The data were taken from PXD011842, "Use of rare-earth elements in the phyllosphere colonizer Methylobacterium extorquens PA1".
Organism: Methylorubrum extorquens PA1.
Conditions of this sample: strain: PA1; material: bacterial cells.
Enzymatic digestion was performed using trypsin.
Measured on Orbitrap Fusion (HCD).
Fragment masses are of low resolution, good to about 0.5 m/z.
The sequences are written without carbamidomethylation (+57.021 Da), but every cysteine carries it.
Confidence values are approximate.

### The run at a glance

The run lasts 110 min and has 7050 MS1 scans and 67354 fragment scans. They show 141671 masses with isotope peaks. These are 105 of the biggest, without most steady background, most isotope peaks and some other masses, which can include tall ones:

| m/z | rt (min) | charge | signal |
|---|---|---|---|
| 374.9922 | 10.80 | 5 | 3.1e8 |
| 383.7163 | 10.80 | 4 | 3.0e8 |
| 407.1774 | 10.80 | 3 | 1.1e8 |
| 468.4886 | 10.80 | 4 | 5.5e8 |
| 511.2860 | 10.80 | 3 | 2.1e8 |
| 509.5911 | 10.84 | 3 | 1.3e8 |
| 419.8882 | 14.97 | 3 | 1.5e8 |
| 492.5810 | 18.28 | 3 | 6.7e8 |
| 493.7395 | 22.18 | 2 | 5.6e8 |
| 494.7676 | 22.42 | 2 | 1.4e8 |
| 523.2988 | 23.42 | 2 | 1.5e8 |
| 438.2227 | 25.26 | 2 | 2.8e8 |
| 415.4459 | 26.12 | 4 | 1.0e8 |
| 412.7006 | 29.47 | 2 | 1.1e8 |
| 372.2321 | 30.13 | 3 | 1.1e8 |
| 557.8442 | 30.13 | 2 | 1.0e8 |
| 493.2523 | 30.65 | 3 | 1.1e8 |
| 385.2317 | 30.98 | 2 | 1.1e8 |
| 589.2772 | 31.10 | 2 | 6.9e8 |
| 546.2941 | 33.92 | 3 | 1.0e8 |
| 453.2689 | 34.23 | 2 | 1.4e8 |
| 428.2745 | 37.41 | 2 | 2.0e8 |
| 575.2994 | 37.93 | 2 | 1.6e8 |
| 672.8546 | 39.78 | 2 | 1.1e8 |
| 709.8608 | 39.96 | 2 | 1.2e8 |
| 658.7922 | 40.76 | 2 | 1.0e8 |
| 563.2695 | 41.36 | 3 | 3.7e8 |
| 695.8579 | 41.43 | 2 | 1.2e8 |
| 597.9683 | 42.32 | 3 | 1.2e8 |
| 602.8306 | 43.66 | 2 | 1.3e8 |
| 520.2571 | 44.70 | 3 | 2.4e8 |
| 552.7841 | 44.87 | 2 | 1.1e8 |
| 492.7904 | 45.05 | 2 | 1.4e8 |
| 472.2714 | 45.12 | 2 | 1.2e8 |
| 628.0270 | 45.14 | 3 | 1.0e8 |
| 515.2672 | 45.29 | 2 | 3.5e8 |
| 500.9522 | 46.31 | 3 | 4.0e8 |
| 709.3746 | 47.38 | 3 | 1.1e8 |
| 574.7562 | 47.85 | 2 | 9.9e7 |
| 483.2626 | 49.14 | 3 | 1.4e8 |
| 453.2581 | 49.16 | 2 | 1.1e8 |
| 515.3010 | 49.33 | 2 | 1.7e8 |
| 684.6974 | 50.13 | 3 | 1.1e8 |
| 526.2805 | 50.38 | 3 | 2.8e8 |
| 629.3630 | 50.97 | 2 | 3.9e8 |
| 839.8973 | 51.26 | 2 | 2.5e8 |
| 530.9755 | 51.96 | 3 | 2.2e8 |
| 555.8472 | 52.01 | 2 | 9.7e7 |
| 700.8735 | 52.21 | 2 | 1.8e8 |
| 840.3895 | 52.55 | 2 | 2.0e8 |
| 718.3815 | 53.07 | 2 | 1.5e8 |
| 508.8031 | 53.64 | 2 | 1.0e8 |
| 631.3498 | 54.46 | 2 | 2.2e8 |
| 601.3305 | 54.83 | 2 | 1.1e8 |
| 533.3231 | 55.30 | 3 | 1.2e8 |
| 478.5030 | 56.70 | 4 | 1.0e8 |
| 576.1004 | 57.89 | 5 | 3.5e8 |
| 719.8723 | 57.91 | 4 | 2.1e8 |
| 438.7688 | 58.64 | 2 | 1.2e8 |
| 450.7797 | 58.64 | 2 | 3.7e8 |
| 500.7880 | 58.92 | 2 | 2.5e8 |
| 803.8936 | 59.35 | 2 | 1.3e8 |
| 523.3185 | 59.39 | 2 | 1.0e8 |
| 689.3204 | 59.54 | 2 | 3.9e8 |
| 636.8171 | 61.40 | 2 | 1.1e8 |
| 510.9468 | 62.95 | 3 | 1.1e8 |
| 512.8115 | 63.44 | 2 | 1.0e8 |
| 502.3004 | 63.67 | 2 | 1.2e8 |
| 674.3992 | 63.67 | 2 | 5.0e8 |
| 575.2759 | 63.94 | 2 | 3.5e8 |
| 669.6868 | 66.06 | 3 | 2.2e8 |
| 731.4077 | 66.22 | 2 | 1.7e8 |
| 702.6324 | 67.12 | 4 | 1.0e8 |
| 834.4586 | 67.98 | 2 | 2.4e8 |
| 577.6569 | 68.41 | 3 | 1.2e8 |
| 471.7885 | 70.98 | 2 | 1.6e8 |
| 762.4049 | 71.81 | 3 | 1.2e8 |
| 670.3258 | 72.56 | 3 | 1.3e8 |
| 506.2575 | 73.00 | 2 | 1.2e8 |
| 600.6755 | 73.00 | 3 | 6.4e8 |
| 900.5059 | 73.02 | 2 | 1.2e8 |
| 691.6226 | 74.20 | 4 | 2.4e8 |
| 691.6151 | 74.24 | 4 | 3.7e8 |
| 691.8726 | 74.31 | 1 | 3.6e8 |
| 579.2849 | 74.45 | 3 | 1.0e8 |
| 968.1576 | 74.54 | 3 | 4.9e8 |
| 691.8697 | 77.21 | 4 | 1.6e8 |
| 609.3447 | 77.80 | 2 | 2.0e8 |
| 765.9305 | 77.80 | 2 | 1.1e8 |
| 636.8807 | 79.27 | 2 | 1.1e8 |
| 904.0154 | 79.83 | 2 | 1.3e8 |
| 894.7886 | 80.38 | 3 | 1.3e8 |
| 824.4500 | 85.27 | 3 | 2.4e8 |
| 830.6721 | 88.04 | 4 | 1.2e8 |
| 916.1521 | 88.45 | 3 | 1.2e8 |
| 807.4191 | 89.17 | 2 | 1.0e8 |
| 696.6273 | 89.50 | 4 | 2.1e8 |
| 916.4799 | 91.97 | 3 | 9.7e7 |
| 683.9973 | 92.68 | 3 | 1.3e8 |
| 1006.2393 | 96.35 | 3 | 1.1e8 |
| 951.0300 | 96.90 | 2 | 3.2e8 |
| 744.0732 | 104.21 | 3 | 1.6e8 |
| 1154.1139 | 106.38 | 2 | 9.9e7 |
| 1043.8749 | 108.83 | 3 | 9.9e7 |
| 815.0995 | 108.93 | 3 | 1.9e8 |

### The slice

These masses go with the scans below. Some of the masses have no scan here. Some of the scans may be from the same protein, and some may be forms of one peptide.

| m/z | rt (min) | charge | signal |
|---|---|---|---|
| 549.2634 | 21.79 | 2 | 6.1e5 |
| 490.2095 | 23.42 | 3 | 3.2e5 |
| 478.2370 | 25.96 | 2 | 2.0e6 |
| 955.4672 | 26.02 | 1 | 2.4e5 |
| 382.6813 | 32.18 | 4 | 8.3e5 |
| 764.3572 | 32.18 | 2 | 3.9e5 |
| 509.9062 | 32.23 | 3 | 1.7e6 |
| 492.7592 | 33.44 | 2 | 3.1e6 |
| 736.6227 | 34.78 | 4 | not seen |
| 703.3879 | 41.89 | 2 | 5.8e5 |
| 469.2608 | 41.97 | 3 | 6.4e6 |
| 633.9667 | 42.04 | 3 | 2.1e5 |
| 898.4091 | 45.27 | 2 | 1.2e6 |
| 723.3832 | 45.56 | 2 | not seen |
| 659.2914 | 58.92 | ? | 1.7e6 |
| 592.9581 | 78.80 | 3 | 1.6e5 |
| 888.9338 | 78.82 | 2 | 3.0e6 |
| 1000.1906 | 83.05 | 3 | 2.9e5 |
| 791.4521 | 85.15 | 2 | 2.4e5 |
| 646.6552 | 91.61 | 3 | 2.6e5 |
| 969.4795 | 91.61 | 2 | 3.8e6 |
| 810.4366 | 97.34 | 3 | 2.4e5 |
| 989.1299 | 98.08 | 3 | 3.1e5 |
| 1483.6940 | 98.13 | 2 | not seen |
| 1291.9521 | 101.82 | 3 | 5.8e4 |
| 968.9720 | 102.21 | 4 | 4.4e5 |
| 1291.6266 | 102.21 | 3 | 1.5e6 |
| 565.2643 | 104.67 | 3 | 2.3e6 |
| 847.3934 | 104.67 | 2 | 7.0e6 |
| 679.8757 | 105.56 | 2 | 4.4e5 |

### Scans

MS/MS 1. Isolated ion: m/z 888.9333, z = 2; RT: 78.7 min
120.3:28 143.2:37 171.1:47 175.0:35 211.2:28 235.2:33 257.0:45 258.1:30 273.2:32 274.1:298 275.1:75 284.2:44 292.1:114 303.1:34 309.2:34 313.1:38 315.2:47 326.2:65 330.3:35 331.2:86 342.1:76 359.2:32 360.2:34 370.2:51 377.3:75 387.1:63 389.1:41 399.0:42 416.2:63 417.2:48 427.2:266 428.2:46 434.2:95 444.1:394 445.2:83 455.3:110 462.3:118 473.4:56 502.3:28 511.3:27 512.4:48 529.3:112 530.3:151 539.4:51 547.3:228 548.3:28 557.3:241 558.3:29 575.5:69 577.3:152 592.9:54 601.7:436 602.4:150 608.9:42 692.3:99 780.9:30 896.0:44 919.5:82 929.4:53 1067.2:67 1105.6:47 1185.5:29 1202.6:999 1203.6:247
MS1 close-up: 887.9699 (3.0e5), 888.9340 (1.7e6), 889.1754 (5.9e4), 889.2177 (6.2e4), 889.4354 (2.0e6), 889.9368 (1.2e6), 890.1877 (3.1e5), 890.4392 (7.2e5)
Proposed sequence: GLSFGIPGEQVDGMDVR (0.99)
From: Pyruvate dehydrogenase E1 component subunit alpha (pdhA, B7KRB6, Methylorubrum extorquens)
What each peak is:
120.3 28 none
143.2 37 a2
171.1 47 b2
175.0 35 y1
211.2 28 none
235.2 33 none
257.0 45 none
258.1 30 none
273.2 32 none
274.1 298 y2
275.1 75 none
284.2 44 none
292.1 114 none
303.1 34 none
309.2 34 none
313.1 38 none
315.2 47 none
326.2 65 none
330.3 35 none
331.2 86 none
342.1 76 none
359.2 32 none
360.2 34 none
370.2 51 none
377.3 75 a4
387.1 63 b4-H2O
389.1 41 y3
399.0 42 none
416.2 63 none
417.2 48 none
427.2 266 none
428.2 46 none
434.2 95 a5
444.1 394 b5-H2O
445.2 83 b5-H2O+i
455.3 110 none
462.3 118 b5
473.4 56 none
502.3 28 y4-H2O
511.3 27 none
512.4 48 none
529.3 112 none
530.3 151 none
539.4 51 none
547.3 228 a6
548.3 28 none
557.3 241 b6-H2O
558.3 29 none
575.5 69 b6
577.3 152 y5
592.9 54 none
601.7 436 y11²⁺
602.4 150 none
608.9 42 none
692.3 99 y6
780.9 30 none
896.0 44 none
919.5 82 y8
929.4 53 none
1067.2 67 none
1105.6 47 y10
1185.5 29 y11-NH3
1202.6 999 y11
1203.6 247 y11+i

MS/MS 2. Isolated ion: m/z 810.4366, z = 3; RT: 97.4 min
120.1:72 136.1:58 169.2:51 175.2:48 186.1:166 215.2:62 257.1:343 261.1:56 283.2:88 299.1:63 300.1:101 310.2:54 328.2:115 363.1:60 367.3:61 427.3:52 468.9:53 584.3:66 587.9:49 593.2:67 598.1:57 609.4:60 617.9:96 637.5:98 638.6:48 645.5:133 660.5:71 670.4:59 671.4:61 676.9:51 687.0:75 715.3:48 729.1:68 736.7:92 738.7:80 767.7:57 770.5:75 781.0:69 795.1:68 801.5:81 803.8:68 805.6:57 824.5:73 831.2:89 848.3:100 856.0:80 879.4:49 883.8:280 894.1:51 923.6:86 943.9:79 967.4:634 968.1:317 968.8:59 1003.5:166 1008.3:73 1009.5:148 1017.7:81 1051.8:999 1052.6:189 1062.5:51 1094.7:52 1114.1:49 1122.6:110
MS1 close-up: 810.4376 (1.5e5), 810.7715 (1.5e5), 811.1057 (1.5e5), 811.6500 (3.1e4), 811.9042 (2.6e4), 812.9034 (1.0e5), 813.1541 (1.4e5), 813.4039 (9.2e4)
Proposed sequence: GQAAPAPAPERPNPFDLLVEALR (0.90)
From: TetR/AcrR family transcriptional regulator (KEC54_15245, A0AAX3WCJ5, Methylorubrum extorquens)
What each peak is:
120.1 72 imm. F
136.1 58 none
169.2 51 none
175.2 48 y1
186.1 166 b2
215.2 62 none
257.1 343 b3
261.1 56 none
283.2 88 none
299.1 63 none
300.1 101 none
310.2 54 b4-H2O
328.2 115 b4
363.1 60 none
367.3 61 none
427.3 52 none
468.9 53 none
584.3 66 none
587.9 49 none
593.2 67 b7
598.1 57 none
609.4 60 none
617.9 96 none
637.5 98 none
638.6 48 none
645.5 133 y17³⁺
660.5 71 none
670.4 59 none
671.4 61 none
676.9 51 none
687.0 75 none
715.3 48 none
729.1 68 none
736.7 92 none
738.7 80 none
767.7 57 none
770.5 75 y13²⁺
781.0 69 none
795.1 68 none
801.5 81 none
803.8 68 none
805.6 57 none
824.5 73 none
831.2 89 none
848.3 100 none
856.0 80 none
879.4 49 none
883.8 280 y15²⁺
894.1 51 none
923.6 86 none
943.9 79 none
967.4 634 y17²⁺
968.1 317 none
968.8 59 none
1003.5 166 y18²⁺
1008.3 73 none
1009.5 148 none
1017.7 81 none
1051.8 999 y19²⁺
1052.6 189 none
1062.5 51 none
1094.7 52 none
1114.1 49 none
1122.6 110 y21²⁺

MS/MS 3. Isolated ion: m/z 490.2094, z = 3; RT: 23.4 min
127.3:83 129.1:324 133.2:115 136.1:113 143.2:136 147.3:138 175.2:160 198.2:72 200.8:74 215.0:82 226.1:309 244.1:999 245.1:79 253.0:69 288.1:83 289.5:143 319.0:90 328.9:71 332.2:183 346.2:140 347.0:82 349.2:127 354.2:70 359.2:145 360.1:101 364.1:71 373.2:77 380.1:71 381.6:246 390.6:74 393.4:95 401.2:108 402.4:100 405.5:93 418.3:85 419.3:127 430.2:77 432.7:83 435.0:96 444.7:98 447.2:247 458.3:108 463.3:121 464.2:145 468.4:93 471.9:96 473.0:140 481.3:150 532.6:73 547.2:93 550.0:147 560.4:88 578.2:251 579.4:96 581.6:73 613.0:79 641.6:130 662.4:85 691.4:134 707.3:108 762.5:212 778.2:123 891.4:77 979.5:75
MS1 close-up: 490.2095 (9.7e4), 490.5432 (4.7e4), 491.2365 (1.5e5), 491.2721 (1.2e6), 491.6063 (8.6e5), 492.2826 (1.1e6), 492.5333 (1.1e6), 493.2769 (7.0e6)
Proposed sequence: DHGHMLACGMDPK (0.99)
From: Pyruvate dehydrogenase E1 component subunit alpha (pdhA, B7KRB6, Methylorubrum extorquens)
What each peak is:
127.3 83 b2²⁺
129.1 324 y1-H2O
133.2 115 none
136.1 113 none
143.2 136 none
147.3 138 y1
175.2 160 none
198.2 72 none
200.8 74 none
215.0 82 none
226.1 309 y2-H2O
244.1 999 y2
245.1 79 none
253.0 69 b2
288.1 83 none
289.5 143 none
319.0 90 none
328.9 71 none
332.2 183 none
346.2 140 b6²⁺
347.0 82 none
349.2 127 none
354.2 70 y6²⁺
359.2 145 y3
360.1 101 none
364.1 71 none
373.2 77 none
380.1 71 none
381.6 246 none
390.6 74 none
393.4 95 none
401.2 108 none
402.4 100 none
405.5 93 none
418.3 85 none
419.3 127 none
430.2 77 none
432.7 83 none
435.0 96 none
444.7 98 none
447.2 247 b4
458.3 108 none
463.3 121 none
464.2 145 none
468.4 93 none
471.9 96 none
473.0 140 none
481.3 150 b9-H2O²⁺
532.6 73 none
547.2 93 y5
550.0 147 none
560.4 88 none
578.2 251 b5
579.4 96 b5+i
581.6 73 none
613.0 79 none
641.6 130 none
662.4 85 none
691.4 134 b6
707.3 108 y6
762.5 212 b7
778.2 123 y7
891.4 77 y8
979.5 75 b9

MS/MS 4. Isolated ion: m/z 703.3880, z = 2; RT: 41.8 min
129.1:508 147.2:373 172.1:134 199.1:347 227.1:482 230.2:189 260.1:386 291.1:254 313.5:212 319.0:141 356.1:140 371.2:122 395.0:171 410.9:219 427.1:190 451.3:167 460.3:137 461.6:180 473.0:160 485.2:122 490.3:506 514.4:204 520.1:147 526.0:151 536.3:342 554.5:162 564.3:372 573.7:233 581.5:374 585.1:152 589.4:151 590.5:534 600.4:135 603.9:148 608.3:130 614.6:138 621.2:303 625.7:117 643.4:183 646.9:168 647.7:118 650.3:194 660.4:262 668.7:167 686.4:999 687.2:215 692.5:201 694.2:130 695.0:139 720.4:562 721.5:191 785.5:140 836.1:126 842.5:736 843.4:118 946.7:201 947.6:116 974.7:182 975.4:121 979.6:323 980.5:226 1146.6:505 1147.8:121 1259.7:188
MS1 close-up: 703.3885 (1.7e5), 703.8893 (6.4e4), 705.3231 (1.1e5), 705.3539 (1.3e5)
Proposed sequence: LLEAHGVPEAELK (0.99)
From: Pyruvate dehydrogenase E1 component subunit alpha (pdhA, B7KRB6, Methylorubrum extorquens)
What each peak is:
129.1 508 y1-H2O
147.2 373 y1
172.1 134 none
199.1 347 a2
227.1 482 b2
230.2 189 none
260.1 386 y2
291.1 254 none
313.5 212 none
319.0 141 none
356.1 140 b3
371.2 122 y3-H2O
395.0 171 none
410.9 219 none
427.1 190 b4
451.3 167 none
460.3 137 y4
461.6 180 none
473.0 160 none
485.2 122 none
490.3 506 y9²⁺
514.4 204 none
520.1 147 none
526.0 151 y10²⁺
536.3 342 a5
554.5 162 none
564.3 372 b5
573.7 233 none
581.5 374 none
585.1 152 none
589.4 151 y5
590.5 534 y11²⁺
600.4 135 none
603.9 148 none
608.3 130 none
614.6 138 none
621.2 303 b6
625.7 117 none
643.4 183 none
646.9 168 y12²⁺
647.7 118 none
650.3 194 none
660.4 262 none
668.7 167 none
686.4 999 y6
687.2 215 y6+i
692.5 201 none
694.2 130 none
695.0 139 none
720.4 562 b7
721.5 191 b7+i
785.5 140 y7
836.1 126 none
842.5 736 y8
843.4 118 y8+i
946.7 201 none
947.6 116 none
974.7 182 none
975.4 121 none
979.6 323 y9
980.5 226 y9+i
1146.6 505 b11
1147.8 121 b11+i
1259.7 188 b12

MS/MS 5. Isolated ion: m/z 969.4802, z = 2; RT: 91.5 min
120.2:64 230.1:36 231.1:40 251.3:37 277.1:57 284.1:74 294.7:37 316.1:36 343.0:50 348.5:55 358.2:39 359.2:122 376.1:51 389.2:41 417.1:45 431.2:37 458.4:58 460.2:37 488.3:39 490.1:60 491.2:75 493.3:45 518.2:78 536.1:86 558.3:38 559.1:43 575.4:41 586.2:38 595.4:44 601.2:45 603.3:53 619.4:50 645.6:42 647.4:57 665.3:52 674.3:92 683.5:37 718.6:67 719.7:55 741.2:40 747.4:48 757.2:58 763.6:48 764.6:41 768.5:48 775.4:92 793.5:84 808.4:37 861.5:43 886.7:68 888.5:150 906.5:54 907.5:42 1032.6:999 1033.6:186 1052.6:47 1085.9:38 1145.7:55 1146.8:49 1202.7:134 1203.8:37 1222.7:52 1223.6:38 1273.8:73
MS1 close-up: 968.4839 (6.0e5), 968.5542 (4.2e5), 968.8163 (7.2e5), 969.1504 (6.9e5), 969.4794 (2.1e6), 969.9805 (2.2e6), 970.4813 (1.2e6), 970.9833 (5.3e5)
Proposed sequence: GDDTFEAGIPESFNVLVK (0.99)
From: DNA-directed RNA polymerase subunit beta (rpoB, A9W8N8, Methylorubrum extorquens)
What each peak is:
120.2 64 imm. F
230.1 36 none
231.1 40 none
251.3 37 none
277.1 57 none
284.1 74 none
294.7 37 none
316.1 36 none
343.0 50 none
348.5 55 none
358.2 39 none
359.2 122 y3
376.1 51 none
389.2 41 b4
417.1 45 none
431.2 37 none
458.4 58 y4
460.2 37 none
488.3 39 none
490.1 60 none
491.2 75 none
493.3 45 none
518.2 78 b5-H2O
536.1 86 b5
558.3 38 none
559.1 43 none
575.4 41 none
586.2 38 none
595.4 44 none
601.2 45 none
603.3 53 none
619.4 50 none
645.6 42 none
647.4 57 b6-H2O
665.3 52 b6
674.3 92 none
683.5 37 none
718.6 67 none
719.7 55 none
741.2 40 none
747.4 48 none
757.2 58 none
763.6 48 none
764.6 41 none
768.5 48 none
775.4 92 b8-H2O or y14²⁺
793.5 84 b8
808.4 37 none
861.5 43 none
886.7 68 none
888.5 150 b9-H2O
906.5 54 b9
907.5 42 none
1032.6 999 y9
1033.6 186 y9+i
1052.6 47 none
1085.9 38 none
1145.7 55 y10
1146.8 49 y10+i
1202.7 134 y11
1203.8 37 y11+i
1222.7 52 none
1223.6 38 none
1273.8 73 y12

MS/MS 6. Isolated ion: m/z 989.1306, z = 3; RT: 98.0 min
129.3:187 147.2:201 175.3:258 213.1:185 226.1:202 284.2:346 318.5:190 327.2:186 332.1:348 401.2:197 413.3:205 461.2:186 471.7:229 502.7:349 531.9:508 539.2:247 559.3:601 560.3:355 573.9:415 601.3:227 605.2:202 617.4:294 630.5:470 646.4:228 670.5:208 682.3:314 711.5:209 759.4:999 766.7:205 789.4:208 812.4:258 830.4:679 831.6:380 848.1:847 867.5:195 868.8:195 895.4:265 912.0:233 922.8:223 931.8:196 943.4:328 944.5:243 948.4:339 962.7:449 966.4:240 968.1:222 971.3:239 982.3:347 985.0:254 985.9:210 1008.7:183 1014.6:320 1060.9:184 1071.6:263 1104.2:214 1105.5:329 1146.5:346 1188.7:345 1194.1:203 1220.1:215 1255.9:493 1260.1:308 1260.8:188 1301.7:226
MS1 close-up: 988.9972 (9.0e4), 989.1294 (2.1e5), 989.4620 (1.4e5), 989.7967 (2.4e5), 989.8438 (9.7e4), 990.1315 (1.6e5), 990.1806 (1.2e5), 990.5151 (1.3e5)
Proposed sequence: AEMEAIYSPSELEGLSDEALAEAGNNVR (0.90)
From: DNA-directed RNA polymerase subunit beta (rpoB, A9W8N8, Methylorubrum extorquens)
What each peak is:
129.3 187 none
147.2 201 none
175.3 258 y1
213.1 185 none
226.1 202 none
284.2 346 none
318.5 190 none
327.2 186 none
332.1 348 b3
401.2 197 none
413.3 205 none
461.2 186 b4
471.7 229 none
502.7 349 none
531.9 508 none
539.2 247 none
559.3 601 y5
560.3 355 none
573.9 415 none
601.3 227 none
605.2 202 none
617.4 294 none
630.5 470 y6
646.4 228 none
670.5 208 none
682.3 314 none
711.5 209 none
759.4 999 y7
766.7 205 none
789.4 208 none
812.4 258 y8-H2O
830.4 679 y8
831.6 380 none
848.1 847 none
867.5 195 a8
868.8 195 none
895.4 265 b8
912.0 233 b17²⁺
922.8 223 none
931.8 196 none
943.4 328 y9
944.5 243 y9+i
948.4 339 none
962.7 449 none
966.4 240 none
968.1 222 none
971.3 239 none
982.3 347 none
985.0 254 none
985.9 210 none
1008.7 183 none
1014.6 320 y10
1060.9 184 none
1071.6 263 none
1104.2 214 b21²⁺
1105.5 329 none
1146.5 346 none
1188.7 345 none
1194.1 203 none
1220.1 215 none
1255.9 493 none
1260.1 308 none
1260.8 188 none
1301.7 226 none

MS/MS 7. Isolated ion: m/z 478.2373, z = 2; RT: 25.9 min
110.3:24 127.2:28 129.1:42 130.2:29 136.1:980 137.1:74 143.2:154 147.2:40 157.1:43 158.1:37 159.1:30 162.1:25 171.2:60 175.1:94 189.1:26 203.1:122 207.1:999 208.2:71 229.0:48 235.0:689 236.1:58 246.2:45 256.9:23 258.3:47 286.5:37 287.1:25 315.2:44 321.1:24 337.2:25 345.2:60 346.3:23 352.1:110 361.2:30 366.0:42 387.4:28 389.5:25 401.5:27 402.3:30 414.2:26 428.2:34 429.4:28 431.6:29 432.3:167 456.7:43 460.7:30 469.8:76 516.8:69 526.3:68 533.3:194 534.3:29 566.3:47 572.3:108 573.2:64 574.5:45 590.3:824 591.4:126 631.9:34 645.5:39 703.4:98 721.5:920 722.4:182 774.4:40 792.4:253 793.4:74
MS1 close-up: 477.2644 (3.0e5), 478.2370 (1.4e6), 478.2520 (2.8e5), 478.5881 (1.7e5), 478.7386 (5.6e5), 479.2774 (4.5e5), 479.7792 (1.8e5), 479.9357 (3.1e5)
Proposed sequence: YAMGTSVAR (0.99)
From: Pyruvate dehydrogenase E1 component subunit alpha (pdhA, B7KRB6, Methylorubrum extorquens)
What each peak is:
110.3 24 none
127.2 28 none
129.1 42 none
130.2 29 none
136.1 980 none
137.1 74 none
143.2 154 none
147.2 40 none
157.1 43 y1-H2O
158.1 37 none
159.1 30 none
162.1 25 none
171.2 60 none
175.1 94 y1
189.1 26 none
203.1 122 none
207.1 999 a2
208.2 71 none
229.0 48 none
235.0 689 b2
236.1 58 none
246.2 45 y2
256.9 23 none
258.3 47 none
286.5 37 none
287.1 25 none
315.2 44 none
321.1 24 none
337.2 25 none
345.2 60 y3
346.3 23 none
352.1 110 y7-H2O²⁺
361.2 30 none
366.0 42 none
387.4 28 none
389.5 25 none
401.5 27 none
402.3 30 none
414.2 26 none
428.2 34 none
429.4 28 none
431.6 29 none
432.3 167 y4
456.7 43 none
460.7 30 none
469.8 76 none
516.8 69 none
526.3 68 none
533.3 194 y5
534.3 29 y5+i
566.3 47 none
572.3 108 y6-H2O
573.2 64 none
574.5 45 none
590.3 824 y6
591.4 126 y6+i
631.9 34 none
645.5 39 none
703.4 98 y7-H2O
721.5 920 y7
722.4 182 y7+i
774.4 40 y8-H2O
792.4 253 y8
793.4 74 y8+i

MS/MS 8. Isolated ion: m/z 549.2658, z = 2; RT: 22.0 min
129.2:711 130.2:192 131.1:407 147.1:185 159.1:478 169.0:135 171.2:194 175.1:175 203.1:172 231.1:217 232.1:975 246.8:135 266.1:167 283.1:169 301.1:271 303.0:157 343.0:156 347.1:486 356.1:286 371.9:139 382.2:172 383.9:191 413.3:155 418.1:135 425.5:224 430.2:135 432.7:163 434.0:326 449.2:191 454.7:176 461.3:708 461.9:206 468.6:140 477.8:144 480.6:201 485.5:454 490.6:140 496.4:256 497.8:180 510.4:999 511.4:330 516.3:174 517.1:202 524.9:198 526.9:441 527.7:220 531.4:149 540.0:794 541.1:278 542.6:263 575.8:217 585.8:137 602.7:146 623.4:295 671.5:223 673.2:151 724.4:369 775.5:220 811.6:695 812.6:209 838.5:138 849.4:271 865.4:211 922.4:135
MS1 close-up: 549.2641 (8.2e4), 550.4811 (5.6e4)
Proposed sequence: SAQSTLYDGR (0.99)
From: DNA-directed RNA polymerase subunit beta (rpoB, A9W8N8, Methylorubrum extorquens)
What each peak is:
129.2 711 none
130.2 192 none
131.1 407 a2
147.1 185 none
159.1 478 b2
169.0 135 none
171.2 194 none
175.1 175 y1
203.1 172 none
231.1 217 none
232.1 975 y2
246.8 135 none
266.1 167 none
283.1 169 none
301.1 271 none
303.0 157 none
343.0 156 none
347.1 486 y3
356.1 286 b4-H2O
371.9 139 none
382.2 172 none
383.9 191 none
413.3 155 none
418.1 135 none
425.5 224 none
430.2 135 none
432.7 163 none
434.0 326 none
449.2 191 none
454.7 176 none
461.3 708 none
461.9 206 none
468.6 140 none
477.8 144 none
480.6 201 none
485.5 454 none
490.6 140 none
496.4 256 none
497.8 180 none
510.4 999 y4
511.4 330 y4+i
516.3 174 none
517.1 202 none
524.9 198 none
526.9 441 none
527.7 220 none
531.4 149 none
540.0 794 precursor-H2O²⁺
541.1 278 none
542.6 263 none
575.8 217 none
585.8 137 none
602.7 146 none
623.4 295 y5
671.5 223 none
673.2 151 none
724.4 369 y6
775.5 220 none
811.6 695 y7
812.6 209 y7+i
838.5 138 none
849.4 271 b8-NH3
865.4 211 none
922.4 135 y8-NH3

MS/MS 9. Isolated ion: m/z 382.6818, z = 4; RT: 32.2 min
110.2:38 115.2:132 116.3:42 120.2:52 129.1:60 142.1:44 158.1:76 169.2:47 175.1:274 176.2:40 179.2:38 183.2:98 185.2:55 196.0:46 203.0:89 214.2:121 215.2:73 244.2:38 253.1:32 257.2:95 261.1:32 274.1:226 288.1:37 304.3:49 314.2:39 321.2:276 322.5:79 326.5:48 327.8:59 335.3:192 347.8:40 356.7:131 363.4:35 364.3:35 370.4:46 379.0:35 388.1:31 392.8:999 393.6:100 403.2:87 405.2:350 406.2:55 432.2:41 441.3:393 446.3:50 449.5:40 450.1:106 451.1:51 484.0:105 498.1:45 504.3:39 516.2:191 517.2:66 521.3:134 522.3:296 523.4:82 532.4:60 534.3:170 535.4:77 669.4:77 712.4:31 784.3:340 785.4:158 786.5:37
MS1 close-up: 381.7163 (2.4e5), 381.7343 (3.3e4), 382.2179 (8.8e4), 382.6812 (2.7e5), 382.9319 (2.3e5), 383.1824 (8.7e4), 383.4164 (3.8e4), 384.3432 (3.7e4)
Proposed sequence: MRDEHDPIEMVR (0.99)
From: Pyruvate dehydrogenase E1 component subunit alpha (pdhA, B7KRB6, Methylorubrum extorquens)
What each peak is:
110.2 38 none
115.2 132 none
116.3 42 none
120.2 52 none
129.1 60 none
142.1 44 none
158.1 76 y1-NH3
169.2 47 none
175.1 274 y1
176.2 40 none
179.2 38 none
183.2 98 none
185.2 55 none
196.0 46 none
203.0 89 y3²⁺
214.2 121 none
215.2 73 none
244.2 38 none
253.1 32 none
257.2 95 y2-NH3
261.1 32 none
274.1 226 y2
288.1 37 b2
304.3 49 none
314.2 39 none
321.2 276 none
322.5 79 none
326.5 48 none
327.8 59 none
335.3 192 b5²⁺
347.8 40 none
356.7 131 none
363.4 35 none
364.3 35 none
370.4 46 none
379.0 35 none
388.1 31 none
392.8 999 b6²⁺
393.6 100 none
403.2 87 b3
405.2 350 y3
406.2 55 y3+i
432.2 41 none
441.3 393 b7²⁺
446.3 50 none
449.5 40 none
450.1 106 none
451.1 51 none
484.0 105 none
498.1 45 none
504.3 39 none
516.2 191 y4-H2O
517.2 66 none
521.3 134 none
522.3 296 none
523.4 82 none
532.4 60 none
534.3 170 y4
535.4 77 y4+i
669.4 77 b5
712.4 31 none
784.3 340 b6
785.4 158 b6+i
786.5 37 none

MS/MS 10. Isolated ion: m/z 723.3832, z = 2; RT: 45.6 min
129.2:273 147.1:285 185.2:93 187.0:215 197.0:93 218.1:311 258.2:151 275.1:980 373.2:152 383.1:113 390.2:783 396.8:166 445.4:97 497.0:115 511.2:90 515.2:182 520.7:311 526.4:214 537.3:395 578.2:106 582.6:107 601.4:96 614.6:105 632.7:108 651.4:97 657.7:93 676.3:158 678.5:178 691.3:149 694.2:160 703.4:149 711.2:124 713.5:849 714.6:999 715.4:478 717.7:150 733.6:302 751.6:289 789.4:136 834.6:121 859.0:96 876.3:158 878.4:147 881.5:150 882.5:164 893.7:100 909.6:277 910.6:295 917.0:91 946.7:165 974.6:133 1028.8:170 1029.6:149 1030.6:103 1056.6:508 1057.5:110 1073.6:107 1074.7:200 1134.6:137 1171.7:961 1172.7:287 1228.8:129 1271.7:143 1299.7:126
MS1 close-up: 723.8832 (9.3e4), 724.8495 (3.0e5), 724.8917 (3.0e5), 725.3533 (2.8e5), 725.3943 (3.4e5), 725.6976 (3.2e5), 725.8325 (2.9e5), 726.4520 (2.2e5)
Proposed sequence: RGVPMATPVFN[+0.9840]GAK (0.99)
From: DNA-directed RNA polymerase subunit beta (rpoB, A9W8N8, Methylorubrum extorquens)
What each peak is:
129.2 273 a1 or y1-H2O
147.1 285 y1
185.2 93 none
187.0 215 none
197.0 93 none
218.1 311 y2
258.2 151 y3-NH3
275.1 980 y3
373.2 152 none
383.1 113 none
390.2 783 y4
396.8 166 none
445.4 97 none
497.0 115 none
511.2 90 none
515.2 182 none
520.7 311 none
526.4 214 none
537.3 395 y5
578.2 106 none
582.6 107 none
601.4 96 none
614.6 105 none
632.7 108 none
651.4 97 none
657.7 93 none
676.3 158 none
678.5 178 none
691.3 149 none
694.2 160 none
703.4 149 none
711.2 124 none
713.5 849 b7
714.6 999 precursor-H2O²⁺
715.4 478 none
717.7 150 none
733.6 302 y7
751.6 289 none
789.4 136 none
834.6 121 y8
859.0 96 none
876.3 158 none
878.4 147 none
881.5 150 none
882.5 164 none
893.7 100 none
909.6 277 b9
910.6 295 none
917.0 91 none
946.7 165 none
974.6 133 none
1028.8 170 none
1029.6 149 none
1030.6 103 none
1056.6 508 b10
1057.5 110 b10+i
1073.6 107 none
1074.7 200 none
1134.6 137 none
1171.7 961 b11
1172.7 287 b11+i
1228.8 129 b12
1271.7 143 y13-H2O or a13
1299.7 126 b13

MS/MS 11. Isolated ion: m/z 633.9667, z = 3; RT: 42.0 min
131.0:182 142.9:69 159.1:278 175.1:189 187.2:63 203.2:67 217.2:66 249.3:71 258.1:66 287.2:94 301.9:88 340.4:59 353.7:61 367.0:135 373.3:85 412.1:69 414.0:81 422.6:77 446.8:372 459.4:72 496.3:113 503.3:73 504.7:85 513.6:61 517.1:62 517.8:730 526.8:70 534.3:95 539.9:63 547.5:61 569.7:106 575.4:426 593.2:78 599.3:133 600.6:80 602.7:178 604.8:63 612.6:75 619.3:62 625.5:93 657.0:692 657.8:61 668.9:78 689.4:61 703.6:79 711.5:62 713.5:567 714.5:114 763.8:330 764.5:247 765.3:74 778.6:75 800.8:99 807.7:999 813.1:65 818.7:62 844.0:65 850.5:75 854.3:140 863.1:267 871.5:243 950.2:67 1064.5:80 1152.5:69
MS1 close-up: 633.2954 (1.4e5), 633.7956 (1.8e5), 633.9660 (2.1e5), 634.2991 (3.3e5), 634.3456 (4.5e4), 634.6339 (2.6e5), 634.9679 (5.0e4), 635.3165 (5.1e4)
Proposed sequence: SAQSTLYDGRTGEPFDR (0.99)
From: DNA-directed RNA polymerase subunit beta (rpoB, A9W8N8, Methylorubrum extorquens)
What each peak is:
131.0 182 a2
142.9 69 none
159.1 278 b2
175.1 189 y1
187.2 63 none
203.2 67 none
217.2 66 none
249.3 71 none
258.1 66 none
287.2 94 b3
301.9 88 none
340.4 59 none
353.7 61 none
367.0 135 none
373.3 85 none
412.1 69 none
414.0 81 none
422.6 77 none
446.8 372 none
459.4 72 none
496.3 113 none
503.3 73 none
504.7 85 none
513.6 61 none
517.1 62 none
517.8 730 y9²⁺
526.8 70 none
534.3 95 y4
539.9 63 none
547.5 61 none
569.7 106 none
575.4 426 y10²⁺
593.2 78 none
599.3 133 none
600.6 80 none
602.7 178 none
604.8 63 none
612.6 75 none
619.3 62 b12²⁺
625.5 93 none
657.0 692 y11²⁺
657.8 61 none
668.9 78 none
689.4 61 none
703.6 79 none
711.5 62 none
713.5 567 y12²⁺
714.5 114 none
763.8 330 y13²⁺
764.5 247 none
765.3 74 none
778.6 75 none
800.8 99 none
807.7 999 y14²⁺
813.1 65 none
818.7 62 none
844.0 65 none
850.5 75 none
854.3 140 none
863.1 267 none
871.5 243 y15²⁺
950.2 67 none
1064.5 80 none
1152.5 69 none

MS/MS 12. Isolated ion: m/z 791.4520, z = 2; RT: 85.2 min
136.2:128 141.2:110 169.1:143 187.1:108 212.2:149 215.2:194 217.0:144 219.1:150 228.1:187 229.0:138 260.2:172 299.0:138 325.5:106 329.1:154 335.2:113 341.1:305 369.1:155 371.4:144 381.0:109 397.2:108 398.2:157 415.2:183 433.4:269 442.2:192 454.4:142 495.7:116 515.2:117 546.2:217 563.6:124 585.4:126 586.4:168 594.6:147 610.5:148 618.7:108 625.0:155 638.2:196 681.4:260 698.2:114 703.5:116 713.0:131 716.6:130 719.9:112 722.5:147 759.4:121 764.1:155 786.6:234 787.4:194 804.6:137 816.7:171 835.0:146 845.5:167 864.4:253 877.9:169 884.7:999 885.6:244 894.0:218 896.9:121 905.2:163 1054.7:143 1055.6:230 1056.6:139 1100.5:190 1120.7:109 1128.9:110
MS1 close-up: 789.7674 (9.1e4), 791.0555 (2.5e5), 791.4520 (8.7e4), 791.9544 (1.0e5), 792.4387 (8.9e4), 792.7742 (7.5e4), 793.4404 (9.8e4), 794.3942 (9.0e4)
Proposed sequence: TLEALGLPAAVLGSGGR (0.99)
From: Helix-turn-helix transcriptional regulator (BK022_20760, A0A1S1P3R0, Methylorubrum extorquens)
What each peak is:
136.2 128 none
141.2 110 none
169.1 143 none
187.1 108 a2
212.2 149 none
215.2 194 b2
217.0 144 none
219.1 150 none
228.1 187 none
229.0 138 none
260.2 172 none
299.0 138 none
325.5 106 none
329.1 154 none
335.2 113 none
341.1 305 none
369.1 155 none
371.4 144 none
381.0 109 none
397.2 108 b4-H2O
398.2 157 none
415.2 183 b4
433.4 269 y5
442.2 192 none
454.4 142 none
495.7 116 none
515.2 117 none
546.2 217 y6
563.6 124 none
585.4 126 b6
586.4 168 none
594.6 147 none
610.5 148 none
618.7 108 none
625.0 155 none
638.2 196 none
681.4 260 none
698.2 114 none
703.5 116 none
713.0 131 none
716.6 130 y8
719.9 112 none
722.5 147 none
759.4 121 none
764.1 155 none
786.6 234 none
787.4 194 none
804.6 137 none
816.7 171 none
835.0 146 none
845.5 167 none
864.4 253 none
877.9 169 none
884.7 999 y10
885.6 244 y10+i
894.0 218 none
896.9 121 none
905.2 163 none
1054.7 143 y12
1055.6 230 none
1056.6 139 none
1100.5 190 none
1120.7 109 none
1128.9 110 none

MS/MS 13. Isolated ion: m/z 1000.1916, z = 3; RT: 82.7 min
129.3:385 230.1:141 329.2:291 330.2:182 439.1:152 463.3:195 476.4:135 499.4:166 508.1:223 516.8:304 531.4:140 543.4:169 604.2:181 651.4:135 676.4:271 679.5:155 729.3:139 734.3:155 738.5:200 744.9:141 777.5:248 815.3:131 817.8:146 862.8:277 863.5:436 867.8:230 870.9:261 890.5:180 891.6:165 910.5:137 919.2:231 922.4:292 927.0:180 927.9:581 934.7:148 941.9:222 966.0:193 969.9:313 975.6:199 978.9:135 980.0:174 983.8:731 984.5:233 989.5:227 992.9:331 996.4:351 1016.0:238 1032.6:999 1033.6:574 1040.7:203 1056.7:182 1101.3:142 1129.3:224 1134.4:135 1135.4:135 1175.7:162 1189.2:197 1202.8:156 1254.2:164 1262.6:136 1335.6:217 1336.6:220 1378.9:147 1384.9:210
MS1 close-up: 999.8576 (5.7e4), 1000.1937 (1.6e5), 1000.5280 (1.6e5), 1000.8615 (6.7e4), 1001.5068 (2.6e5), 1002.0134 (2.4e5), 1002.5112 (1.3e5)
Proposed sequence: no peptide assigned

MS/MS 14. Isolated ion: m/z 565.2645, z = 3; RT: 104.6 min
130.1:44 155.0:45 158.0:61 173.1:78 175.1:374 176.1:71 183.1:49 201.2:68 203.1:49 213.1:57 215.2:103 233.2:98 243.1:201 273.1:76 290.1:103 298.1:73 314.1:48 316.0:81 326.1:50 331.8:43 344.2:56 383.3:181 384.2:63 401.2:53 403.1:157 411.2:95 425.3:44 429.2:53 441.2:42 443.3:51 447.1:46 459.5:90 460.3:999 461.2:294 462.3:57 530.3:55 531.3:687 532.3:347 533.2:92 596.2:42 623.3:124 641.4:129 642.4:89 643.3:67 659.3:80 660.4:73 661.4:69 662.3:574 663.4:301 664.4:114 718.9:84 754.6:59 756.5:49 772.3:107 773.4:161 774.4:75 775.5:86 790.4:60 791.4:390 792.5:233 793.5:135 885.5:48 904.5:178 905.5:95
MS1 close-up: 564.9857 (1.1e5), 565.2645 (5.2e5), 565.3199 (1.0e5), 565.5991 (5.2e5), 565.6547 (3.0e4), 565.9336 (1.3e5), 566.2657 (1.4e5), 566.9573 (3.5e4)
Proposed sequence: EADIETMLEMAGLDR (0.99)
From: DNA-directed RNA polymerase subunit beta (rpoB, A9W8N8, Methylorubrum extorquens)
What each peak is:
130.1 44 none
155.0 45 none
158.0 61 y1-NH3
173.1 78 a2
175.1 374 y1
176.1 71 none
183.1 49 b2-H2O
201.2 68 b2
203.1 49 none
213.1 57 none
215.2 103 b4²⁺
233.2 98 none
243.1 201 none
273.1 76 y2-NH3
290.1 103 y2
298.1 73 b3-H2O
314.1 48 none
316.0 81 b3
326.1 50 none
331.8 43 y6²⁺
344.2 56 none
383.3 181 none
384.2 63 none
401.2 53 a4
403.1 157 y3
411.2 95 b4-H2O
425.3 44 none
429.2 53 b4
441.2 42 none
443.3 51 none
447.1 46 none
459.5 90 none
460.3 999 y4
461.2 294 y4+i
462.3 57 none
530.3 55 a5
531.3 687 y5
532.3 347 none
533.2 92 none
596.2 42 none
623.3 124 none
641.4 129 b6-H2O
642.4 89 none
643.3 67 none
659.3 80 b6
660.4 73 none
661.4 69 none
662.3 574 y6
663.4 301 y6+i
664.4 114 none
718.9 84 none
754.6 59 none
756.5 49 none
772.3 107 b7-H2O
773.4 161 y7-H2O
774.4 75 y7-H2O+i
775.5 86 none
790.4 60 b7
791.4 390 y7
792.5 233 y7+i
793.5 135 none
885.5 48 none
904.5 178 y8
905.5 95 y8+i

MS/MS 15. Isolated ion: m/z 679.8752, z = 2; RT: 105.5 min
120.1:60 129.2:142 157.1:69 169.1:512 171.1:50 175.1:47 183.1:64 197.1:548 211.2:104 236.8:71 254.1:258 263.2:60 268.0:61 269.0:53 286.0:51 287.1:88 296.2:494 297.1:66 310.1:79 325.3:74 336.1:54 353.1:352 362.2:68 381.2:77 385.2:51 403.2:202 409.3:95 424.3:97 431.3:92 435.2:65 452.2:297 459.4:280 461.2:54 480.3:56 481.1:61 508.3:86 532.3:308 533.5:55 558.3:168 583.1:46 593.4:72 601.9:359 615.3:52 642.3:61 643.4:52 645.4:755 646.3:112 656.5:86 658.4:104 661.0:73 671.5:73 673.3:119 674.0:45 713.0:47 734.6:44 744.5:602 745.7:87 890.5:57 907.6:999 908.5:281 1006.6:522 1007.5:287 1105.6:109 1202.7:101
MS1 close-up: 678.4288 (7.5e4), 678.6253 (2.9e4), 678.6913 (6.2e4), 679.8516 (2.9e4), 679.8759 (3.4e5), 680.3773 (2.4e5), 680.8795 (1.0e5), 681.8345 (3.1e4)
Proposed sequence: [+43.0058]-LPVVYVIENNR (0.85)
From: Pyruvate dehydrogenase E1 component subunit alpha (pdhA, B7KRB6, Methylorubrum extorquens)
What each peak is:
120.1 60 none
129.2 142 a1
157.1 69 none
169.1 512 none
171.1 50 none
175.1 47 y1
183.1 64 none
197.1 548 none
211.2 104 none
236.8 71 none
254.1 258 b2
263.2 60 none
268.0 61 none
269.0 53 none
286.0 51 none
287.1 88 none
296.2 494 none
297.1 66 none
310.1 79 none
325.3 74 a3
336.1 54 none
353.1 352 b3
362.2 68 none
381.2 77 none
385.2 51 y3-H2O
403.2 202 y3
409.3 95 none
424.3 97 a4
431.3 92 none
435.2 65 none
452.2 297 b4
459.4 280 none
461.2 54 none
480.3 56 none
481.1 61 none
508.3 86 none
532.3 308 y4
533.5 55 y4+i
558.3 168 none
583.1 46 none
593.4 72 none
601.9 359 y10²⁺
615.3 52 b5
642.3 61 none
643.4 52 none
645.4 755 y5
646.3 112 y5+i
656.5 86 none
658.4 104 none
661.0 73 none
671.5 73 none
673.3 119 none
674.0 45 none
713.0 47 none
734.6 44 none
744.5 602 y6
745.7 87 y6+i
890.5 57 y7-NH3
907.6 999 y7
908.5 281 y7+i
1006.6 522 y8
1007.5 287 y8+i
1105.6 109 y9
1202.7 101 y10

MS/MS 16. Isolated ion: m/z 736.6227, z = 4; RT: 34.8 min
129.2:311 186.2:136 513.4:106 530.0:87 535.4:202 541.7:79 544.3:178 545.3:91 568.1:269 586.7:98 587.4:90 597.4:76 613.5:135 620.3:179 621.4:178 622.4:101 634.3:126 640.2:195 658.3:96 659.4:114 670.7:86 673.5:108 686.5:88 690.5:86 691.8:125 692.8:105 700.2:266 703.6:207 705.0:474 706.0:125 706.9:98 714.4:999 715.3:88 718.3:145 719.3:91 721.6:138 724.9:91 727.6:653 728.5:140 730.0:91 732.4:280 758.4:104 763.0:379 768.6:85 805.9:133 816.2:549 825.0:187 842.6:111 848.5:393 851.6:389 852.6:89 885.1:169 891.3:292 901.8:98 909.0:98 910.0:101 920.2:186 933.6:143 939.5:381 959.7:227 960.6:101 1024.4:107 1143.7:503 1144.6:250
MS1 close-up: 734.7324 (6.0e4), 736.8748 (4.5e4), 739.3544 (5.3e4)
Proposed sequence: GAGSEAGKPAAETDAPQHRPAPNIPQFTK (0.99)
From: Pyruvate dehydrogenase E1 component subunit alpha (pdhA, B7KRB6, Methylorubrum extorquens)
What each peak is:
129.2 311 b2 or y1-H2O
186.2 136 b3
513.4 106 none
530.0 87 none
535.4 202 none
541.7 79 none
544.3 178 none
545.3 91 none
568.1 269 y15³⁺
586.7 98 none
587.4 90 none
597.4 76 none
613.5 135 none
620.3 179 y5
621.4 178 none
622.4 101 none
634.3 126 none
640.2 195 b8-H2O or y17³⁺
658.3 96 b8
659.4 114 none
670.7 86 none
673.5 108 none
686.5 88 none
690.5 86 none
691.8 125 none
692.8 105 none
700.2 266 none
703.6 207 y12²⁺
705.0 474 none
706.0 125 none
706.9 98 none
714.4 999 none
715.3 88 none
718.3 145 none
719.3 91 none
721.6 138 none
724.9 91 none
727.6 653 none
728.5 140 none
730.0 91 none
732.4 280 precursor-H2O⁴⁺
758.4 104 none
763.0 379 y21³⁺
768.6 85 none
805.9 133 none
816.2 549 y14²⁺
825.0 187 none
842.6 111 none
848.5 393 y24³⁺
851.6 389 y15²⁺
852.6 89 none
885.1 169 none
891.3 292 y25³⁺
901.8 98 none
909.0 98 y16²⁺
910.0 101 none
920.2 186 none
933.6 143 none
939.5 381 y27³⁺
959.7 227 y17²⁺
960.6 101 none
1024.4 107 y18²⁺
1143.7 503 y21²⁺
1144.6 250 none

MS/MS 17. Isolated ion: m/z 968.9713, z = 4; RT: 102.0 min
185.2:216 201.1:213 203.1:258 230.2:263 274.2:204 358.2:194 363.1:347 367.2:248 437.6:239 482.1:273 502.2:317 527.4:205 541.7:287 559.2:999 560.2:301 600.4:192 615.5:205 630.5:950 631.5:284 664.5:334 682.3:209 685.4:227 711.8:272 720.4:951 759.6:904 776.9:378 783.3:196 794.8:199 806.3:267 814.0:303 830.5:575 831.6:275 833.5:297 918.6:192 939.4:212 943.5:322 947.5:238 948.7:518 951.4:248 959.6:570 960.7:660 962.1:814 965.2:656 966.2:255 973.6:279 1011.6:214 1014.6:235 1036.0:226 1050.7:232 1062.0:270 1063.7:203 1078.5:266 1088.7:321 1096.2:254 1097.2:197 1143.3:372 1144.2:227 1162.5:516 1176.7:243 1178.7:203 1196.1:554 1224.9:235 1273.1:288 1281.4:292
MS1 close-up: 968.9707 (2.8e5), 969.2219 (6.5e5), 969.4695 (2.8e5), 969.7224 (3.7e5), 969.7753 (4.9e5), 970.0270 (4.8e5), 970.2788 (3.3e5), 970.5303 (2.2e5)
Relative to scan 6, the neutral mass is about 907.49 Da heavier. Shared peaks include scan 6's y5, y6, y7, y8, y9 and y10.
Proposed sequence: NQDIAPLRAEMEAIYSPSELEGLSDEALAEAGNNVR (0.90)
From: DNA-directed RNA polymerase subunit beta (rpoB, A9W8N8, Methylorubrum extorquens)
What each peak is:
185.2 216 none
201.1 213 none
203.1 258 none
230.2 263 none
274.2 204 y2
358.2 194 b3
363.1 347 none
367.2 248 none
437.6 239 none
482.1 273 none
502.2 317 y4
527.4 205 none
541.7 287 none
559.2 999 y5
560.2 301 y5+i
600.4 192 none
615.5 205 none
630.5 950 y6
631.5 284 y6+i
664.5 334 none
682.3 209 none
685.4 227 none
711.8 272 none
720.4 951 b13²⁺
759.6 904 y7
776.9 378 b14²⁺
783.3 196 none
794.8 199 none
806.3 267 none
814.0 303 none
830.5 575 y8
831.6 275 y8+i
833.5 297 none
918.6 192 none
939.4 212 none
943.5 322 y9
947.5 238 none
948.7 518 none
951.4 248 none
959.6 570 none
960.7 660 none
962.1 814 none
965.2 656 none
966.2 255 none
973.6 279 none
1011.6 214 none
1014.6 235 y10
1036.0 226 y20²⁺
1050.7 232 none
1062.0 270 none
1063.7 203 none
1078.5 266 none
1088.7 321 none
1096.2 254 none
1097.2 197 none
1143.3 372 none
1144.2 227 none
1162.5 516 none
1176.7 243 none
1178.7 203 none
1196.1 554 none
1224.9 235 none
1273.1 288 none
1281.4 292 none

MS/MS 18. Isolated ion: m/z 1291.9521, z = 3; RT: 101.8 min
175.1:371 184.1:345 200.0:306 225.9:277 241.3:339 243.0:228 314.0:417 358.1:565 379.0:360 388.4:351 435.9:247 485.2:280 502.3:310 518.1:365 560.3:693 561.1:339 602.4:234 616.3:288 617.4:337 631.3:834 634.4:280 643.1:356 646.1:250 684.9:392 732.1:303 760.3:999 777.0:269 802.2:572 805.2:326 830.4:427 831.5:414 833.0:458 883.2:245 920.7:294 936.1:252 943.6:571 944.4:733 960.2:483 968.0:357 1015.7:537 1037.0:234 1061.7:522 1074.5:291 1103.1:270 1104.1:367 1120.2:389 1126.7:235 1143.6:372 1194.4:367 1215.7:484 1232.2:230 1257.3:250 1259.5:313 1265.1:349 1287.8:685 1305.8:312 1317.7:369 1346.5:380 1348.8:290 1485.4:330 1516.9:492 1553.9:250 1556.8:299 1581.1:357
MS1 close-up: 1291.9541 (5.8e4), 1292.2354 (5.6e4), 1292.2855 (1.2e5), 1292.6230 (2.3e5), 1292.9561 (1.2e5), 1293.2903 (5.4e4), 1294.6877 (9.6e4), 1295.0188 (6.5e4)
Proposed sequence: NQDIAPLRAEMEAIYSPSELEGLSDEALAEAGN[+0.9840]NVR (0.75); alternatively NQDIAPLRAEMEAIYSPSELEGLSDEALAEAGNN[+0.9840]VR (0.05)
From: DNA-directed RNA polymerase subunit beta (rpoB, A9W8N8, Methylorubrum extorquens), if the peptide is right
What each peak is (first sequence):
175.1 371 y1
184.1 345 none
200.0 306 none
225.9 277 none
241.3 339 none
243.0 228 b2
314.0 417 none
358.1 565 b3
379.0 360 none
388.4 351 y3
435.9 247 none
485.2 280 y4-H2O
502.3 310 none
518.1 365 none
560.3 693 y5
561.1 339 y5+i
602.4 234 none
616.3 288 none
617.4 337 none
631.3 834 y6
634.4 280 none
643.1 356 none
646.1 250 none
684.9 392 b12²⁺
732.1 303 none
760.3 999 y7
777.0 269 b14²⁺
802.2 572 none
805.2 326 none
830.4 427 none
831.5 414 none
833.0 458 none
883.2 245 none
920.7 294 none
936.1 252 none
943.6 571 none
944.4 733 y9 or y18²⁺
960.2 483 none
968.0 357 none
1015.7 537 none
1037.0 234 none
1061.7 522 none
1074.5 291 none
1103.1 270 none
1104.1 367 none
1120.2 389 none
1126.7 235 none
1143.6 372 none
1194.4 367 none
1215.7 484 none
1232.2 230 none
1257.3 250 none
1259.5 313 y12
1265.1 349 none
1287.8 685 none
1305.8 312 none
1317.7 369 none
1346.5 380 y13
1348.8 290 none
1485.4 330 none
1516.9 492 none
1553.9 250 none
1556.8 299 none
1581.1 357 none

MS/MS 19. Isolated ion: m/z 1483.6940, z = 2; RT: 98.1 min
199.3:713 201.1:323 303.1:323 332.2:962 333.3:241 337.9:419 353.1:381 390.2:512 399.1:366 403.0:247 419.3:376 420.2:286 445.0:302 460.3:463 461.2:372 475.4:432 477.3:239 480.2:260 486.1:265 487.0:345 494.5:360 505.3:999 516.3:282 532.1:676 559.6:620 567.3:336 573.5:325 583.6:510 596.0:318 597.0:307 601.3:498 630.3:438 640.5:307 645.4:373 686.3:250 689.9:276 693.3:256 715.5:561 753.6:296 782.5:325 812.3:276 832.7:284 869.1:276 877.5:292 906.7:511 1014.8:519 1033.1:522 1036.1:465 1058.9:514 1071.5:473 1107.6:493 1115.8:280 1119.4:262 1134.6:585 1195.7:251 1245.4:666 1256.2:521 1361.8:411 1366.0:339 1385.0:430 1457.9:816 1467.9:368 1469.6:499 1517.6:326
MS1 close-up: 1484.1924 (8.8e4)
Proposed sequence: AEMEAIYSPSELEGLSDEALAEAGNNVR picked at isotope +1 (0.90)
From: DNA-directed RNA polymerase subunit beta (rpoB, A9W8N8, Methylorubrum extorquens)
What each peak is:
199.3 713 none
201.1 323 b2
303.1 323 none
332.2 962 b3
333.3 241 none
337.9 419 none
353.1 381 none
390.2 512 none
399.1 366 none
403.0 247 none
419.3 376 none
420.2 286 none
445.0 302 none
460.3 463 none
461.2 372 none
475.4 432 none
477.3 239 none
480.2 260 none
486.1 265 none
487.0 345 none
494.5 360 none
505.3 999 none
516.3 282 none
532.1 676 b5
559.6 620 y5
567.3 336 none
573.5 325 none
583.6 510 none
596.0 318 none
597.0 307 none
601.3 498 none
630.3 438 y6
640.5 307 none
645.4 373 b6
686.3 250 none
689.9 276 none
693.3 256 none
715.5 561 none
753.6 296 none
782.5 325 none
812.3 276 y8-H2O
832.7 284 none
869.1 276 none
877.5 292 b8-H2O
906.7 511 none
1014.8 519 y10
1033.1 522 none
1036.1 465 y20²⁺
1058.9 514 none
1071.5 473 none
1107.6 493 none
1115.8 280 none
1119.4 262 none
1134.6 585 none
1195.7 251 none
1245.4 666 none
1256.2 521 none
1361.8 411 none
1366.0 339 none
1385.0 430 none
1457.9 816 none
1467.9 368 none
1469.6 499 none
1517.6 326 none

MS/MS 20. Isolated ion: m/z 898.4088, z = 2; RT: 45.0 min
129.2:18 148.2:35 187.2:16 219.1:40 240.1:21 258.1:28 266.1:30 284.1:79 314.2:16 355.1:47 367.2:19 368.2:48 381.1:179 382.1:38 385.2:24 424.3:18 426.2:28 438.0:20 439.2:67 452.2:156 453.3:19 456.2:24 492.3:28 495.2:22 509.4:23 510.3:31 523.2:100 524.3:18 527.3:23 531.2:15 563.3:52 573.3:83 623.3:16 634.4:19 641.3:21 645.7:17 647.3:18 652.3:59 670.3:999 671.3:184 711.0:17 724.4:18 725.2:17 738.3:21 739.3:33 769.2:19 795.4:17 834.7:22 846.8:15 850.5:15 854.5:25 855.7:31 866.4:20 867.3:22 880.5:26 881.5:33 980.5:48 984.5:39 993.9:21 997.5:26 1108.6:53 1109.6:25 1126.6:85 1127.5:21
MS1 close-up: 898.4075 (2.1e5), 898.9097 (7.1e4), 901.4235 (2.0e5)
Proposed sequence: QQQAANDQIEPPADAAE (0.99)
From: DNA-directed RNA polymerase subunit beta (rpoB, A9W8N8, Methylorubrum extorquens)
What each peak is:
129.2 18 none
148.2 35 y1
187.2 16 none
219.1 40 y2
240.1 21 b2-NH3
258.1 28 none
266.1 30 none
284.1 79 none
314.2 16 none
355.1 47 none
367.2 19 b3-H2O
368.2 48 b3-NH3
381.1 179 none
382.1 38 none
385.2 24 b3
424.3 18 none
426.2 28 none
438.0 20 none
439.2 67 b4-NH3
452.2 156 none
453.3 19 none
456.2 24 b4
492.3 28 none
495.2 22 none
509.4 23 none
510.3 31 b5-NH3
523.2 100 none
524.3 18 none
527.3 23 b5
531.2 15 none
563.3 52 none
573.3 83 y6
623.3 16 none
634.4 19 none
641.3 21 b6
645.7 17 none
647.3 18 none
652.3 59 y7-H2O
670.3 999 y7
671.3 184 y7+i
711.0 17 none
724.4 18 none
725.2 17 none
738.3 21 b7-H2O
739.3 33 b7-NH3
769.2 19 none
795.4 17 none
834.7 22 none
846.8 15 none
850.5 15 none
854.5 25 none
855.7 31 none
866.4 20 b8-H2O
867.3 22 b8-NH3
880.5 26 none
881.5 33 none
980.5 48 b9-NH3
984.5 39 none
993.9 21 none
997.5 26 b9
1108.6 53 b10-H2O
1109.6 25 none
1126.6 85 b10
1127.5 21 b10+i

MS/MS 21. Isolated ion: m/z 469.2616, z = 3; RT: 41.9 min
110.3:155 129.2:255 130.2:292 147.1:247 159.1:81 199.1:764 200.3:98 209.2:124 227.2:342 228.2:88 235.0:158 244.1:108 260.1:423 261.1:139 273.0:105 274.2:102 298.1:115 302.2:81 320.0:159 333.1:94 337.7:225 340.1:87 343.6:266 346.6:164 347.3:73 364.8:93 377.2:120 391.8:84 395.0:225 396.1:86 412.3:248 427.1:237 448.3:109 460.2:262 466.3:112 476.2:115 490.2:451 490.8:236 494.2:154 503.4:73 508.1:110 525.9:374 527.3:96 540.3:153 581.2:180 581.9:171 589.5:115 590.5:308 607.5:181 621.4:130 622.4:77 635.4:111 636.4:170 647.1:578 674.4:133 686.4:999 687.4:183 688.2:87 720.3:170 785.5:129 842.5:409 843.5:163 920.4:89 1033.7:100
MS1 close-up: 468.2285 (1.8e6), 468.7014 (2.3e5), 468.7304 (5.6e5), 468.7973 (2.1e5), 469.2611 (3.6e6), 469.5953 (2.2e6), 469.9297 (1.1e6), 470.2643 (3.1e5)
The same neutral mass as scan 4, at another charge and at about the same time. Shared peaks include that scan's y5, y6, y7, y8, y9²⁺, y10²⁺, y11²⁺ and y12²⁺.
Proposed sequence: LLEAHGVPEAELK (0.99)
From: Pyruvate dehydrogenase E1 component subunit alpha (pdhA, B7KRB6, Methylorubrum extorquens)
What each peak is:
110.3 155 none
129.2 255 y1-H2O
130.2 292 none
147.1 247 y1
159.1 81 none
199.1 764 a2
200.3 98 none
209.2 124 b2-H2O
227.2 342 b2
228.2 88 none
235.0 158 none
244.1 108 none
260.1 423 y2
261.1 139 none
273.0 105 none
274.2 102 none
298.1 115 none
302.2 81 b6-H2O²⁺
320.0 159 none
333.1 94 none
337.7 225 none
340.1 87 none
343.6 266 y6²⁺
346.6 164 none
347.3 73 none
364.8 93 none
377.2 120 none
391.8 84 none
395.0 225 none
396.1 86 none
412.3 248 none
427.1 237 b4
448.3 109 none
460.2 262 y4
466.3 112 none
476.2 115 none
490.2 451 y9²⁺
490.8 236 none
494.2 154 none
503.4 73 none
508.1 110 none
525.9 374 y10²⁺
527.3 96 none
540.3 153 none
581.2 180 none
581.9 171 none
589.5 115 y5
590.5 308 y11²⁺
607.5 181 none
621.4 130 b6
622.4 77 none
635.4 111 none
636.4 170 none
647.1 578 y12²⁺
674.4 133 none
686.4 999 y6
687.4 183 y6+i
688.2 87 none
720.3 170 b7
785.5 129 y7
842.5 409 y8
843.5 163 y8+i
920.4 89 none
1033.7 100 none

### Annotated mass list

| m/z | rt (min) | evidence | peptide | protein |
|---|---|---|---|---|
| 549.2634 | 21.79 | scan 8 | SAQSTLYDGR | rpoB |
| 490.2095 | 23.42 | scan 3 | DHGHMLACGMDPK | pdhA |
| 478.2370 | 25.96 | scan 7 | YAMGTSVAR | pdhA |
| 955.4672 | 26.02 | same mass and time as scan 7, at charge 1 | YAMGTSVAR | pdhA |
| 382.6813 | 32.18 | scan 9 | MRDEHDPIEMVR | pdhA |
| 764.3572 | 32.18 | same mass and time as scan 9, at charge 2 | MRDEHDPIEMVR | pdhA |
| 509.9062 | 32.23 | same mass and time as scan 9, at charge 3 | MRDEHDPIEMVR | pdhA |
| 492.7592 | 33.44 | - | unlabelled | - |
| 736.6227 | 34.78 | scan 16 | GAGSEAGKPAAETDAPQHRPAPNIPQFTK | pdhA |
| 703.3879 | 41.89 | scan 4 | LLEAHGVPEAELK | pdhA |
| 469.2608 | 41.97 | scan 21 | LLEAHGVPEAELK | pdhA |
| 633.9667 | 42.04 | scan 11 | SAQSTLYDGRTGEPFDR | rpoB |
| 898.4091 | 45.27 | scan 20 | QQQAANDQIEPPADAAE | rpoB |
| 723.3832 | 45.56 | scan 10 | RGVPMATPVFN[+0.9840]GAK | rpoB |
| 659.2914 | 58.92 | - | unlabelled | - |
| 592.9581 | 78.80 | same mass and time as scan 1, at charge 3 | GLSFGIPGEQVDGMDVR | pdhA |
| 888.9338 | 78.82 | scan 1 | GLSFGIPGEQVDGMDVR | pdhA |
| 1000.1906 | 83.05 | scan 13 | unlabelled | - |
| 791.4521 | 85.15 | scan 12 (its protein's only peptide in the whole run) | TLEALGLPAAVLGSGGR | Helix-turn-helix transcriptional regulator (A0A1S1P3R0) (rests on one peptide) |
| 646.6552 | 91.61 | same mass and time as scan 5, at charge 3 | GDDTFEAGIPESFNVLVK | rpoB |
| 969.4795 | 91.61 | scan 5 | GDDTFEAGIPESFNVLVK | rpoB |
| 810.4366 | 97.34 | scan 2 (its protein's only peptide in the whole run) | GQAAPAPAPERPNPFDLLVEALR | TetR/AcrR family transcriptional regulator (A0AAX3WCJ5) (rests on one peptide) |
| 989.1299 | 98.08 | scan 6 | AEMEAIYSPSELEGLSDEALAEAGNNVR | rpoB |
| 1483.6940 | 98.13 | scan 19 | AEMEAIYSPSELEGLSDEALAEAGNNVR picked at isotope +1 | rpoB |
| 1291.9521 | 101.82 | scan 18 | NQDIAPLRAEMEAIYSPSELEGLSDEALAEAGN[+0.9840]NVR (uncertain) | rpoB, if the peptide is right |
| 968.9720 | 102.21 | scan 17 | NQDIAPLRAEMEAIYSPSELEGLSDEALAEAGNNVR | rpoB |
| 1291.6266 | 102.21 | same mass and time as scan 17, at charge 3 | NQDIAPLRAEMEAIYSPSELEGLSDEALAEAGNNVR | rpoB |
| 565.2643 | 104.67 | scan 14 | EADIETMLEMAGLDR | rpoB |
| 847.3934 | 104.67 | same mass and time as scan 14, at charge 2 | EADIETMLEMAGLDR | rpoB |
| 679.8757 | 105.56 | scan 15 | [+43.0058]-LPVVYVIENNR | pdhA |

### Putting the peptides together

- Scans 1, 3, 4, 7, 9, 15, 16 and 21: 7 peptides of Pyruvate dehydrogenase E1 component subunit alpha (pdhA, B7KRB6, Methylorubrum extorquens). These scans cover residues 2-30, 92-104, 190-209, 220-236, 285-296 and 299-311 of its 349 residues.
- Scans 5, 6, 8, 10, 11, 14, 17, 19 and 20: 8 peptides of DNA-directed RNA polymerase subunit beta (rpoB, A9W8N8, Methylorubrum extorquens). These scans cover residues 1158-1239, 1327-1344 and 1360-1376 of its 1376 residues. Scan 18 may belong here too.